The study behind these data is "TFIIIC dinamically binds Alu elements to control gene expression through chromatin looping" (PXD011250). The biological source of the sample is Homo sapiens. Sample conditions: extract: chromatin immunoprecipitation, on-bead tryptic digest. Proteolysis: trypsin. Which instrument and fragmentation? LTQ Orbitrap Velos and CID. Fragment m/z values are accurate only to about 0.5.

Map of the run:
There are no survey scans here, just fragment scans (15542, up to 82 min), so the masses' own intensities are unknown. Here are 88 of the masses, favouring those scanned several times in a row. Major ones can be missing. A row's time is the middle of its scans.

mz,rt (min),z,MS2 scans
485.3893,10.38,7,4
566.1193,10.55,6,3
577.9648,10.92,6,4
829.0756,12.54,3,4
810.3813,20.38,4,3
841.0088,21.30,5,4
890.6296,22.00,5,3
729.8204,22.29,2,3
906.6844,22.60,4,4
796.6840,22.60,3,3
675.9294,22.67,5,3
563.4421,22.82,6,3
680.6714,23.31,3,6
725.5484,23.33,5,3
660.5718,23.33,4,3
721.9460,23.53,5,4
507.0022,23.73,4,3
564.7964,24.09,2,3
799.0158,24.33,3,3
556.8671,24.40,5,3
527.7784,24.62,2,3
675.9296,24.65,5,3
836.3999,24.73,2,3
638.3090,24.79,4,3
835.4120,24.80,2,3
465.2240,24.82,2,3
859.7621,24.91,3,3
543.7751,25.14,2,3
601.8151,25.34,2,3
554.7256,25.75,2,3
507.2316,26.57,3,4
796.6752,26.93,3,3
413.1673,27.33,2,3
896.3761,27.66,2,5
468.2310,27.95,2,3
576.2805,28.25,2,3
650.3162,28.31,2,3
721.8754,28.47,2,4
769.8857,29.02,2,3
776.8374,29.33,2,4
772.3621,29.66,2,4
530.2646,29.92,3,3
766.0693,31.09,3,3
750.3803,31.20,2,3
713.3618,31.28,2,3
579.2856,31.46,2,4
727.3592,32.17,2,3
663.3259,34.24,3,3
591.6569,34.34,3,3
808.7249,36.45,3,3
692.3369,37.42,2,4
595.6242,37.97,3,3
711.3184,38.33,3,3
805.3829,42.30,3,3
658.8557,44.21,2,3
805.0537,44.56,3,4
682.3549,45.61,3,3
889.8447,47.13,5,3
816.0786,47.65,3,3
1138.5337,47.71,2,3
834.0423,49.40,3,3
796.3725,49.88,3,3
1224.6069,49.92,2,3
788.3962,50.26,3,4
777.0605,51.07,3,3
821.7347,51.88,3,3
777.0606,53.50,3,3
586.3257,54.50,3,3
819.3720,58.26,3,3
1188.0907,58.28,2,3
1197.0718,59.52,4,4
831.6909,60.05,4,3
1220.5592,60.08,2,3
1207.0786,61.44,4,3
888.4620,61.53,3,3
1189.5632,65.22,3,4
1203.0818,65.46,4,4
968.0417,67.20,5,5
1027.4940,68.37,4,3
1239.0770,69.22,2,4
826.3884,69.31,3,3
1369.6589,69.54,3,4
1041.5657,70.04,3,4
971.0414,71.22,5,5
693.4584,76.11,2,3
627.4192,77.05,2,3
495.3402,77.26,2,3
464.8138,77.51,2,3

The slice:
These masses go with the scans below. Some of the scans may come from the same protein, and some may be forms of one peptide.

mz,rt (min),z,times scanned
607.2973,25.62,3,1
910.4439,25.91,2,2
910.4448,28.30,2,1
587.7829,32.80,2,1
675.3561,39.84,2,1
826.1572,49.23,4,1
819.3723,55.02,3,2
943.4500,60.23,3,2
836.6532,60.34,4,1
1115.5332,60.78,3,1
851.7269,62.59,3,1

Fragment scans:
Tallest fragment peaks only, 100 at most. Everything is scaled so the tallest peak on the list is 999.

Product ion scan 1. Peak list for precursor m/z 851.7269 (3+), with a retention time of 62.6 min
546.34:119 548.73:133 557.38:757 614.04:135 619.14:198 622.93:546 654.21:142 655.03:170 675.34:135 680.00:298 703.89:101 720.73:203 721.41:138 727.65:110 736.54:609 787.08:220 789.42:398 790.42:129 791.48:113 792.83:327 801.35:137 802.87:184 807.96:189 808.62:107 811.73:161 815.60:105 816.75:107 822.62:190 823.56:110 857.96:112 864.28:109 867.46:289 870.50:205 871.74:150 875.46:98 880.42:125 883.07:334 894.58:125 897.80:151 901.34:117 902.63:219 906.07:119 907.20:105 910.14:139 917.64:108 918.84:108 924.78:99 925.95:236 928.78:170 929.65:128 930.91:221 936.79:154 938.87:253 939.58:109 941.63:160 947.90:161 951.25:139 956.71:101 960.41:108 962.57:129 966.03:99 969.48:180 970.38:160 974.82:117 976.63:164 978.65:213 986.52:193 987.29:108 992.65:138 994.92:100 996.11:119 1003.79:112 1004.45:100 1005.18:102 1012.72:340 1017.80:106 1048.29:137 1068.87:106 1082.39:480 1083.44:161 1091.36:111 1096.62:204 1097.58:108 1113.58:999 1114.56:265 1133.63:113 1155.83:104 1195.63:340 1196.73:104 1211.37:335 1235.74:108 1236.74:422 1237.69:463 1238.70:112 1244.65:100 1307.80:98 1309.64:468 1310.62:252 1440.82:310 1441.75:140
Best hit: DQQSAFYEILNMPNLNEEQRN - high
Peak identities:
  546.34 y4
  675.34 y5
  789.42 y6
  902.63 y7
  1113.58 y9
  557.38 y9++
  1244.65 y10
  622.93 y10++
  680.00 y11++
  736.54 y12++
  792.83 y13++
  1012.72 y16++
  1048.29 y17++
  1155.83 y19++
  969.48 b8
  1195.63 b10
  1309.64 b11
  1440.82 b12
  883.07 b15++
  1211.37 b20++
  790.42 y6 isotope
  1114.56 y9 isotope
  1196.73 b10 isotope
  1310.62 b11 isotope
  1441.75 b12 isotope

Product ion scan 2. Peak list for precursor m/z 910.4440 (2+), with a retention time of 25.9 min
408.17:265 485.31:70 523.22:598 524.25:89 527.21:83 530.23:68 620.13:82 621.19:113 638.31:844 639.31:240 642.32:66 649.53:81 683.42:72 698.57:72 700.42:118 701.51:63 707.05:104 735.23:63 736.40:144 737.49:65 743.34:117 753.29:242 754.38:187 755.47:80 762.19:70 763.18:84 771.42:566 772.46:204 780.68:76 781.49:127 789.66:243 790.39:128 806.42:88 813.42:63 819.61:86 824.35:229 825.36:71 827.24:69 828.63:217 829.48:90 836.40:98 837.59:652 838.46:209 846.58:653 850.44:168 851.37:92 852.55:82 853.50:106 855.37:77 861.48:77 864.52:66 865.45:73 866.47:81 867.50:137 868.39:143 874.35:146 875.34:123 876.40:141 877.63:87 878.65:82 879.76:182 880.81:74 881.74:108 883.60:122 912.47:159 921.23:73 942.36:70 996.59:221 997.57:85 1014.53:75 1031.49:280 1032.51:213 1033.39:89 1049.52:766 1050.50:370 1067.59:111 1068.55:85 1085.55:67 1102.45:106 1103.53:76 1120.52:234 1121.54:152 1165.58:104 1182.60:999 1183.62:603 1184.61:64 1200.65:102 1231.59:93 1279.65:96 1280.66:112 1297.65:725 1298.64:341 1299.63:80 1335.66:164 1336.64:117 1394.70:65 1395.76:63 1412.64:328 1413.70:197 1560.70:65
Best hit: KLNESQAPKADN[Deamidated]N[Deamidated]FNK - high
Peak identities:
  408.17 y3
  523.22 y4
  638.31 y5
  753.29 y6
  824.35 y7
  1049.52 y9
  1120.52 y10
  1335.66 y12
  846.58 y15++
  485.31 b4
  700.42 b6
  771.42 b7
  868.39 b8
  996.59 b9
  1067.59 b10
  1182.60 b11
  1297.65 b12
  1412.64 b13
  735.23 y6-H2O
  1031.49 y9-H2O
  1231.59 y11-NH3
  1560.70 y14-H2O
  683.42 b6-NH3
  850.44 b8-H2O
  1165.58 b11-NH3
  1279.65 b12-H2O
  1280.66 b12-NH3
  1394.70 b13-H2O
  743.34 a7
  837.59 b15++ or y15-H2O++
  524.25 y4 isotope
  639.31 y5 isotope
  701.51 b6 isotope
  772.46 b7 isotope
  825.36 y7 isotope
  851.37 b8-H2O isotope
  997.57 b9 isotope
  1032.51 y9-H2O isotope
  1050.50 y9 isotope
  1068.55 b10 isotope
  1121.54 y10 isotope
  1183.62 b11 isotope
  1298.64 b12 isotope
  1336.64 y12 isotope
  1413.70 b13 isotope

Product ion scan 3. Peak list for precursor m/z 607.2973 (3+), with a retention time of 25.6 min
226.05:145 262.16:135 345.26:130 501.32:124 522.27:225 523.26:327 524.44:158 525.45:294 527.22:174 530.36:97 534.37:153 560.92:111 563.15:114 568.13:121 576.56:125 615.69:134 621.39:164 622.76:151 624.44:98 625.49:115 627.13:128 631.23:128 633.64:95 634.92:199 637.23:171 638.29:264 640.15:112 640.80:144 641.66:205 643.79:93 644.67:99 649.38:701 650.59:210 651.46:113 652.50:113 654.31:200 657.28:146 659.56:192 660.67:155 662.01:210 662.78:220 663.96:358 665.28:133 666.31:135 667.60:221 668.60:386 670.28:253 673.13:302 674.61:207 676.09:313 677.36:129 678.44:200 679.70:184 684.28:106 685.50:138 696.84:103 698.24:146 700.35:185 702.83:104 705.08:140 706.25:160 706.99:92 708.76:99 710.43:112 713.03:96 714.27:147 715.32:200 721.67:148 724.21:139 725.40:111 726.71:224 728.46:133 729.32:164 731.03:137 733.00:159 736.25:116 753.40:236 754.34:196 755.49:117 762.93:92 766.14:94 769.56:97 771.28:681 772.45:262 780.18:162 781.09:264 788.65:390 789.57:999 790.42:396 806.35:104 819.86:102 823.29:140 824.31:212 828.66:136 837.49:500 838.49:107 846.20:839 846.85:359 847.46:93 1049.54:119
The same neutral mass as scan 2, in a different charge state and at about the same time. A modification may sit on another residue here, which would move the fragments between the two sites. Recurring here: that scan's b6, y4, y5, y7, y9 and y15++.
Best hit: KLNESQAPKADN[Deamidated]NFN[Deamidated]K - medium / KLNESQAPKADN[Deamidated]N[Deamidated]FNK - very low
Too few site-determining ions to place the modification firmly.
Peak identities, taking the likeliest candidate:
  262.16 y2
  523.26 y4
  638.29 y5
  824.31 y7
  1049.54 y9
  560.92 y10++
  668.60 y12++
  733.00 y13++
  789.57 y14++
  846.20 y15++
  700.35 b6
  534.37 b10++
  649.38 b12++
  837.49 b15++
  736.25 y6-NH3
  806.35 y7-H2O
  525.45 y9++ or b10-H2O++
  753.40 y6 or b7-H2O

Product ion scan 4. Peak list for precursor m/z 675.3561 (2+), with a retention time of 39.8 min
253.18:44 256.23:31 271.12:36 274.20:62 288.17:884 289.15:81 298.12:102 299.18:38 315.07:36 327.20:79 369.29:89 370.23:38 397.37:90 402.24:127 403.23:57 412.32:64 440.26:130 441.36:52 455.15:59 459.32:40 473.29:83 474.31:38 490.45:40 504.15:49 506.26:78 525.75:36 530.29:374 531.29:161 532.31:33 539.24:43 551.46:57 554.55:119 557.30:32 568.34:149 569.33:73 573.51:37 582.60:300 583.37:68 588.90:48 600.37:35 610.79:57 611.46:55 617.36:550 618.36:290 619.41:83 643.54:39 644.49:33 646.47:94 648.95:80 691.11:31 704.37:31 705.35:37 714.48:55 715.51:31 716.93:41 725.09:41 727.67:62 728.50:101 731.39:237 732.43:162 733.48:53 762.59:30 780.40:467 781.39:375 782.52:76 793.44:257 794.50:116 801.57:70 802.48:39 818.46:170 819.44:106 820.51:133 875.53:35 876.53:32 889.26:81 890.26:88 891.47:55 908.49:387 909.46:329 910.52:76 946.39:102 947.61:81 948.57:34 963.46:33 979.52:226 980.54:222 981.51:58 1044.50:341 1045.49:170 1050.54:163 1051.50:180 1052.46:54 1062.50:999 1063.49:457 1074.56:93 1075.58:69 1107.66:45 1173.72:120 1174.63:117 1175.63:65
Best hit: ALIAAQ[Deamidated]YSGAQVR with an M+1 precursor - fairly high
Peak identities:
  274.20 y2
  402.24 y3
  473.29 y4
  530.29 y5
  617.36 y6
  780.40 y7
  909.46 y8
  1051.50 y10
  298.12 b3
  369.29 b4
  440.26 b5
  732.43 b7
  819.44 b8
  1075.58 b11
  1174.63 b12
  256.23 y2-H2O
  600.37 y6-NH3
  963.46 y9-NH3
  714.48 b7-H2O
  412.32 a5
  704.37 a7
  441.36 b5 isotope
  531.29 y5 isotope
  618.36 y6 isotope
  733.48 b7 isotope
  910.52 y8 isotope
  1052.46 y10 isotope
  1175.63 b12 isotope

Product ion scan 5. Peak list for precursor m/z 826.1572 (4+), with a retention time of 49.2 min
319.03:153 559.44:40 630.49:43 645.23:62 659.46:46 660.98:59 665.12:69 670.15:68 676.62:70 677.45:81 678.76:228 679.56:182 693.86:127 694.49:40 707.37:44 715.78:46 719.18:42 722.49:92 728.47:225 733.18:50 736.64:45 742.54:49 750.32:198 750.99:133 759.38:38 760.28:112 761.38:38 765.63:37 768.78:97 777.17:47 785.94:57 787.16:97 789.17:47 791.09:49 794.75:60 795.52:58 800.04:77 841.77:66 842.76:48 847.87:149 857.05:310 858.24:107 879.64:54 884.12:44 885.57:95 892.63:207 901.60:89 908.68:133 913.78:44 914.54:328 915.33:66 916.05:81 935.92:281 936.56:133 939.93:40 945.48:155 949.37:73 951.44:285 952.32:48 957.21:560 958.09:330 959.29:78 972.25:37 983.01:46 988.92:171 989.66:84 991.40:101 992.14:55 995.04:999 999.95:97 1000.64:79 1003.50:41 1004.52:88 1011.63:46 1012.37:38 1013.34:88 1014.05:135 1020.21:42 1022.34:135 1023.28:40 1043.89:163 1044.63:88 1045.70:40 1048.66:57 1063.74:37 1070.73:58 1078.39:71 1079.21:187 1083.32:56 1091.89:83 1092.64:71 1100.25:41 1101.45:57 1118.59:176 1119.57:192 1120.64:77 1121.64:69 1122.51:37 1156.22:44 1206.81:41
Best hit: N[Deamidated]GFIQSLKDDPSQSANVLGEAQKLN[Deamidated]DSQAPK - low / N[Deamidated]GFIQSLKDDPSQSANVLGEAQ[Deamidated]KLNDSQAPK - very low / NGFIQSLKDDPSQSAN[Deamidated]VLGEAQKLN[Deamidated]DSQAPK - very low / NGFIQSLKDDPSQSANVLGEAQKLN[Deamidated]DSQAPK with an M+1 precursor - very low
Peak identities, taking the likeliest candidate:
  645.23 y6
  760.28 y7
  693.86 y13++
  800.04 y15++
  857.05 y16++
  892.63 y17++
  935.92 y18++
  999.95 y19++
  885.57 y25+++
  914.54 y26+++
  957.21 y27+++
  995.04 y28+++
  1004.52 b9
  1119.57 b10
  847.87 y24+++ or y16-H2O++
  1043.89 y20++ or y29+++
  1120.64 b10 isotope

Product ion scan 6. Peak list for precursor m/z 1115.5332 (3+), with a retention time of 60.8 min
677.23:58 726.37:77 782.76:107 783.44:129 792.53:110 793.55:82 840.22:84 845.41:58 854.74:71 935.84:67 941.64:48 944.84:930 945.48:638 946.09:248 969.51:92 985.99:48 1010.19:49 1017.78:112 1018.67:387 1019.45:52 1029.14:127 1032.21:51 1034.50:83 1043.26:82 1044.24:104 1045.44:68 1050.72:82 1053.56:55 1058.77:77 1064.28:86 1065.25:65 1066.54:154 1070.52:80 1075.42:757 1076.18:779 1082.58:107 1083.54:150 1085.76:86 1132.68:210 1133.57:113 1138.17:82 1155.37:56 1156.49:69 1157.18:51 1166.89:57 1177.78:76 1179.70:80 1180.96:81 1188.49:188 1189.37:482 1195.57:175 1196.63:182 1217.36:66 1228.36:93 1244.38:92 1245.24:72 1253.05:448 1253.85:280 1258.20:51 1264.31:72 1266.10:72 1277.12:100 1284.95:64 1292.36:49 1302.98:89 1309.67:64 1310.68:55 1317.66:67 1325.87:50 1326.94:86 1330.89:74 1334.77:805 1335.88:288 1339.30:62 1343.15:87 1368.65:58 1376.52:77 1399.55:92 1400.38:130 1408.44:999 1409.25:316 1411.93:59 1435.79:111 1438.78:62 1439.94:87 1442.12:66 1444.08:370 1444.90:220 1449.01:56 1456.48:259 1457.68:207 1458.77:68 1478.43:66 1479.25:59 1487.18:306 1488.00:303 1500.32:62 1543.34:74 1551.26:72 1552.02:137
Best hit: DQQSAFYEILNM[Oxidation]PNLN[Deamidated]EEQRN[Deamidated]GFIQSLK - low / DQQSAFYEILNM[Oxidation]PN[Deamidated]LNEEQRN[Deamidated]GFIQSLK - very low / DQQSAFYEILNM[Oxidation]PNLNEEQ[Deamidated]RN[Deamidated]GFIQSLK - very low / DQQSAFYEILN[Deamidated]M[Oxidation]PNLNEEQRN[Deamidated]GFIQSLK - very low
Too few site-determining ions to place the modification firmly.
Peak identities, taking the likeliest candidate:
  792.53 y7
  944.84 y16++
  1018.67 y17++
  1075.42 y18++
  1188.49 y20++
  1253.05 y21++
  1334.77 y22++
  1408.44 y23++
  1444.08 y24++
  1487.18 y25++
  1551.26 y26++
  677.23 b6
  840.22 b7
  969.51 b8
  1082.58 b9
  1195.57 b10
  1309.67 b11
  1456.48 b12
  1277.12 b21++
  1435.79 b24++
  1310.68 b11 isotope
  1457.68 b12 isotope

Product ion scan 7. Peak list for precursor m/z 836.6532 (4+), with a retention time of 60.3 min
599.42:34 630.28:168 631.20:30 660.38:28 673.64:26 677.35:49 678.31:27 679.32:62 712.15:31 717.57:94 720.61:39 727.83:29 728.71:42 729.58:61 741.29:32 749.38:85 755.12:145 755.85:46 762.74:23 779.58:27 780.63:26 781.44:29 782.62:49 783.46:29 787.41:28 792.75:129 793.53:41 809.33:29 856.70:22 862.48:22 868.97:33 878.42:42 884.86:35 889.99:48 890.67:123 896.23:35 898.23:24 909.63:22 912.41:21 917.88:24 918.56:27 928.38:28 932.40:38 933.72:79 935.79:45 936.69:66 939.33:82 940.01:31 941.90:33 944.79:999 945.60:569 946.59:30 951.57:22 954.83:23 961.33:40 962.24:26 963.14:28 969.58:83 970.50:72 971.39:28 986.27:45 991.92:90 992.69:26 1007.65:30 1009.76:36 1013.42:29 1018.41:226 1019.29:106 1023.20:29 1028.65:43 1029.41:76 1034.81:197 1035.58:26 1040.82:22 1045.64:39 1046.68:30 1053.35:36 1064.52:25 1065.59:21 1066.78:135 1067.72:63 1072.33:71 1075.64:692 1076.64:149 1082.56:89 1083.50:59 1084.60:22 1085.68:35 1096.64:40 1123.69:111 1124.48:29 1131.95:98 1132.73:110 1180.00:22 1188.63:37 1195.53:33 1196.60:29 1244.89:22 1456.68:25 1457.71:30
Relative to scan 1, the neutral mass is about 790.42 Da heavier. The peaks in common include scan 1's b8. Moved by the same mass, divided by the ion's charge: scan 1's y10++ to 1018.41 (y17++ here), y12++ to 1131.95 (y19++ here).
Best hit: DQQSAFYEILNM[Oxidation]PNLNEEQRN[Deamidated]GFIQSLK - low / DQQSAFYEILNM[Oxidation]PNLN[Deamidated]EEQRNGFIQSLK - very low / DQQSAFYEILNM[Oxidation]PN[Deamidated]LNEEQRNGFIQSLK - very low
Too few site-determining ions to place the modification firmly.
Peak identities, taking the likeliest candidate:
  944.79 y16++
  630.28 y16+++
  1018.41 y17++
  1131.95 y19++
  755.12 y19+++
  991.92 y25+++
  677.35 b6
  969.58 b8
  1082.56 b9
  792.75 y7 or y20+++
  678.31 b6 isotope
  1083.50 b9 isotope

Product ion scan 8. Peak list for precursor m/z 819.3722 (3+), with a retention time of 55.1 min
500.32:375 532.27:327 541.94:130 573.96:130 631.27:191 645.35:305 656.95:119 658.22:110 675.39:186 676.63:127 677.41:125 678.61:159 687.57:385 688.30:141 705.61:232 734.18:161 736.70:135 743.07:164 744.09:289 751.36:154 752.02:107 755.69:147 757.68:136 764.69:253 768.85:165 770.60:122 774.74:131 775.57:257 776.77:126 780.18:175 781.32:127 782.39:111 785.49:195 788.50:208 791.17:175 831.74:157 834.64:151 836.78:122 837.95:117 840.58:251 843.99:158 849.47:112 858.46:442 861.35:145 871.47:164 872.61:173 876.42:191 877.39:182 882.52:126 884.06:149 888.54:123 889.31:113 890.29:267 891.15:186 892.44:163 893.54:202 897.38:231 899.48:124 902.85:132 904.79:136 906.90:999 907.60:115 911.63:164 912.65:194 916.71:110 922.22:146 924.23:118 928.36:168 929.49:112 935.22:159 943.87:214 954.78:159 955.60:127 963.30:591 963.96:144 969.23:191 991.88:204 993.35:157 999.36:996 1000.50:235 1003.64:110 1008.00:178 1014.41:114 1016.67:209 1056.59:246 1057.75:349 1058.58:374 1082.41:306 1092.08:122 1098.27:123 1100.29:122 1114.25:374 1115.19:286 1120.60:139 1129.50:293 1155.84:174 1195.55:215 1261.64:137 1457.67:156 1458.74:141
Against scan 1, this peptide measures about 97.06 Da lighter. Recurring here: scan 1's b8 and b10. Shifted by that mass, divided by the ion's charge: scan 1's y11++ to 631.27 (y10++ here), y12++ to 687.57 (y11++ here), y16++ to 963.96 (y15++ here).
Best hit: DQQSAFYEILN[Deamidated]M[Oxidation]PNLNEEQR - high
Peak identities:
  675.39 y5
  788.50 y6
  999.36 y8
  500.32 y8++
  1261.64 y10
  631.27 y10++
  687.57 y11++
  890.29 y14++
  963.96 y15++
  969.23 b8
  1082.41 b9
  1195.55 b10
  1457.67 b12
  1000.50 y8 isotope
  1458.74 b12 isotope

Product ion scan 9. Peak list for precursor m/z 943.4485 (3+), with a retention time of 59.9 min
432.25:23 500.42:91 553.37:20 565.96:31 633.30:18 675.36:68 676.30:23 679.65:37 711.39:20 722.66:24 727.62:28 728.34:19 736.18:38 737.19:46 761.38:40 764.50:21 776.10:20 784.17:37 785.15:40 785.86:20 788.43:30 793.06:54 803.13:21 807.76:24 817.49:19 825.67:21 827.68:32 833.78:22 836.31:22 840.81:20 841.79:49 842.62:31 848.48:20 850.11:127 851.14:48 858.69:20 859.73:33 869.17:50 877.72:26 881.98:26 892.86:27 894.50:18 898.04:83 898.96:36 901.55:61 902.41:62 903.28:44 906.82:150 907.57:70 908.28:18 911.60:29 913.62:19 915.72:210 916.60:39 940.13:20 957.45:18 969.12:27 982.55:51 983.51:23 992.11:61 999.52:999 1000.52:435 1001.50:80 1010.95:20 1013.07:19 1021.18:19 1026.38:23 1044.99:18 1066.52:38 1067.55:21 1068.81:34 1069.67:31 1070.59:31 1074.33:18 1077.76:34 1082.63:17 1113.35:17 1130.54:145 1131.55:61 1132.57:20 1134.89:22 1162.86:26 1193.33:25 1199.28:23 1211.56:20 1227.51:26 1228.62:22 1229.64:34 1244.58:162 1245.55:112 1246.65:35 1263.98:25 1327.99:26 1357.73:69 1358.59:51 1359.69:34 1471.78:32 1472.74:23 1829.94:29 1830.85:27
Compared with scan 8, this peptide measures about 372.23 Da heavier. The peaks in common include scan 8's y5, y6, y8 and y8++. Shifted by that mass: scan 8's b12 to 1829.94 (b15 here).
Best hit: FNKDQQSAFYEILNMPNLNEEQR - high
Peak identities:
  432.25 y3
  675.36 y5
  788.43 y6
  999.52 y8
  500.42 y8++
  1130.54 y9
  1244.58 y10
  1357.73 y11
  881.98 y14++
  633.30 b5
  761.38 b6
  848.48 b7
  1066.52 b9
  1229.64 b10
  1471.78 b12
  793.06 b13++
  850.11 b14++
  1829.94 b15
  915.72 b15++
  906.82 b15-H2O++ or b15-NH3++
  676.30 y5 isotope
  1000.52 y8 isotope
  1067.55 b9 isotope
  1131.55 y9 isotope
  1245.55 y10 isotope
  1472.74 b12 isotope
  1830.85 b15 isotope

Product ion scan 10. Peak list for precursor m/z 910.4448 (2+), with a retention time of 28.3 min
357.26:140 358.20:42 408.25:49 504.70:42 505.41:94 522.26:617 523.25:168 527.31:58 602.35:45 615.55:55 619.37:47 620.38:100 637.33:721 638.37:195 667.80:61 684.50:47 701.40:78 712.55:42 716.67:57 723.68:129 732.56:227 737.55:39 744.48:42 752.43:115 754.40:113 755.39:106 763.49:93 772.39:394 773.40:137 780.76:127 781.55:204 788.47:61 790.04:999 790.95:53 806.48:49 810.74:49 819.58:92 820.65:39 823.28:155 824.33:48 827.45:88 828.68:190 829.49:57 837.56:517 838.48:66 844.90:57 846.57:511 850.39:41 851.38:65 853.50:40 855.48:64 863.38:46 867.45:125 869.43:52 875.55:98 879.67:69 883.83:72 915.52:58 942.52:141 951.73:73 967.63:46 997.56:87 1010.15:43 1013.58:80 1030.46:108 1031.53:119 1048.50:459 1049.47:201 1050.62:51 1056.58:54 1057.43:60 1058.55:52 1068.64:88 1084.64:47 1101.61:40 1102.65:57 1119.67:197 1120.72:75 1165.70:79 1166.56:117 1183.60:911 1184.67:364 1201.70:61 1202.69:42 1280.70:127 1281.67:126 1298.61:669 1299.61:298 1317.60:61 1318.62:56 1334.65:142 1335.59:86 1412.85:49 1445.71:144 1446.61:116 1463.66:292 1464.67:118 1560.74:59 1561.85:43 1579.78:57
Best hit: KLN[Deamidated]ESQAPKADN[Deamidated]NFNK - high
Peak identities:
  408.25 y3
  522.26 y4
  637.33 y5
  752.43 y6
  823.28 y7
  1048.50 y9
  1119.67 y10
  1334.65 y12
  667.80 y12++
  1463.66 y13
  732.56 y13++
  790.04 y14++
  846.57 y15++
  357.26 b3
  701.40 b6
  772.39 b7
  869.43 b8
  997.56 b9
  1068.64 b10
  1183.60 b11
  1298.61 b12
  619.37 y5-H2O
  1030.46 y9-H2O
  1031.53 y9-NH3
  1101.61 y10-H2O
  1317.60 y12-NH3
  1445.71 y13-H2O
  1560.74 y14-H2O
  754.40 b7-H2O
  851.38 b8-H2O
  1165.70 b11-H2O
  1166.56 b11-NH3
  1280.70 b12-H2O
  744.48 a7
  837.56 b15++ or y15-H2O++
  358.20 b3 isotope
  523.25 y4 isotope
  638.37 y5 isotope
  773.40 b7 isotope
  824.33 y7 isotope
  1049.47 y9 isotope
  1120.72 y10 isotope
  1184.67 b11 isotope
  1281.67 b12-H2O isotope
  1299.61 b12 isotope
  1318.62 y12-NH3 isotope
  1335.59 y12 isotope
  1464.67 y13 isotope
  1561.85 y14-H2O isotope

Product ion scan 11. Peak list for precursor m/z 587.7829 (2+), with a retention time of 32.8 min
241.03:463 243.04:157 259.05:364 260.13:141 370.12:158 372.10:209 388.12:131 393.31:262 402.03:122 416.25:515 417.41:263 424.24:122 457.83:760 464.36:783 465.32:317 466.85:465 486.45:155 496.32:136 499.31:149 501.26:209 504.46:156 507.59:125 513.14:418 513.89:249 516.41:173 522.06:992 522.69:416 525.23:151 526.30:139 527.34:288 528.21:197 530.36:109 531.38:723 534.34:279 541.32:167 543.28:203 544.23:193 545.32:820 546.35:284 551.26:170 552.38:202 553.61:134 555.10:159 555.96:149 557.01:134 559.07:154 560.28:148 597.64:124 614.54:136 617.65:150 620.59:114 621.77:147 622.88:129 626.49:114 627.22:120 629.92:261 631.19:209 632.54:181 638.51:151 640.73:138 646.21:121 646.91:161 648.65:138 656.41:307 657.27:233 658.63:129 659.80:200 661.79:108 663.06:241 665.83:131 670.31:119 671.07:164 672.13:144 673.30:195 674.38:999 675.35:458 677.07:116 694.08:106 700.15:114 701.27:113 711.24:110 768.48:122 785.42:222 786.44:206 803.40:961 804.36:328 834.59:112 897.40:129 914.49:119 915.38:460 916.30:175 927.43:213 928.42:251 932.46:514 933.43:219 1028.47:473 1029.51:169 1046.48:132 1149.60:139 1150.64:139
Best hit: KGGEEEPEATK - high
Peak identities:
  545.32 y5
  674.38 y6
  803.40 y7
  932.46 y8
  466.85 y8++
  1046.48 y10
  501.26 b5
  927.43 b9
  464.36 b9++
  1028.47 b10
  527.34 y5-H2O
  785.42 y7-H2O
  546.35 y5 isotope
  675.35 y6 isotope
  804.36 y7 isotope
  933.43 y8 isotope
  1029.51 b10 isotope

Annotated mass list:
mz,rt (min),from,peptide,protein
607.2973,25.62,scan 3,KLNESQAPKADN[Deamidated]NFN[Deamidated]K (site uncertain),"spa of Staphylococcus aureus, a contaminant"
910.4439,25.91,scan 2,KLNESQAPKADN[Deamidated]N[Deamidated]FNK,"spa of Staphylococcus aureus, a contaminant"
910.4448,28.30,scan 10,KLN[Deamidated]ESQAPKADN[Deamidated]NFNK,"spa of Staphylococcus aureus, a contaminant"
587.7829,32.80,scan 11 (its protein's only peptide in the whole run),KGGEEEPEATK,PALM3 (rests on one peptide)
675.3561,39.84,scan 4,ALIAAQ[Deamidated]YSGAQVR with an M+1 precursor,EEF1G
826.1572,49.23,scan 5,N[Deamidated]GFIQSLKDDPSQSANVLGEAQKLN[Deamidated]DSQAPK (only a guess),"spa of Staphylococcus aureus, a contaminant, if the peptide is right"
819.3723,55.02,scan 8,DQQSAFYEILN[Deamidated]M[Oxidation]PNLNEEQR,"spa of Staphylococcus aureus, a contaminant"
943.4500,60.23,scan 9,FNKDQQSAFYEILNMPNLNEEQR,"spa of Staphylococcus aureus, a contaminant"
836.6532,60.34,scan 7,DQQSAFYEILNM[Oxidation]PNLNEEQRN[Deamidated]GFIQSLK (site uncertain),"spa of Staphylococcus aureus, a contaminant"
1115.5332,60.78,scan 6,DQQSAFYEILNM[Oxidation]PNLN[Deamidated]EEQRN[Deamidated]GFIQSLK (site uncertain),"spa of Staphylococcus aureus, a contaminant"
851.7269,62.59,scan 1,DQQSAFYEILNMPNLNEEQRN,"spa of Staphylococcus aureus, a contaminant"

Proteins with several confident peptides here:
- Scans 1, 2, 3, 6, 7, 8, 9 and 10: 5 peptides of Immunoglobulin G-binding protein A (spa, P38507, Staphylococcus aureus), a common contaminant. These scans cover residues 100-130 and 145-160 of its 508 residues. Scan 5 may belong here too.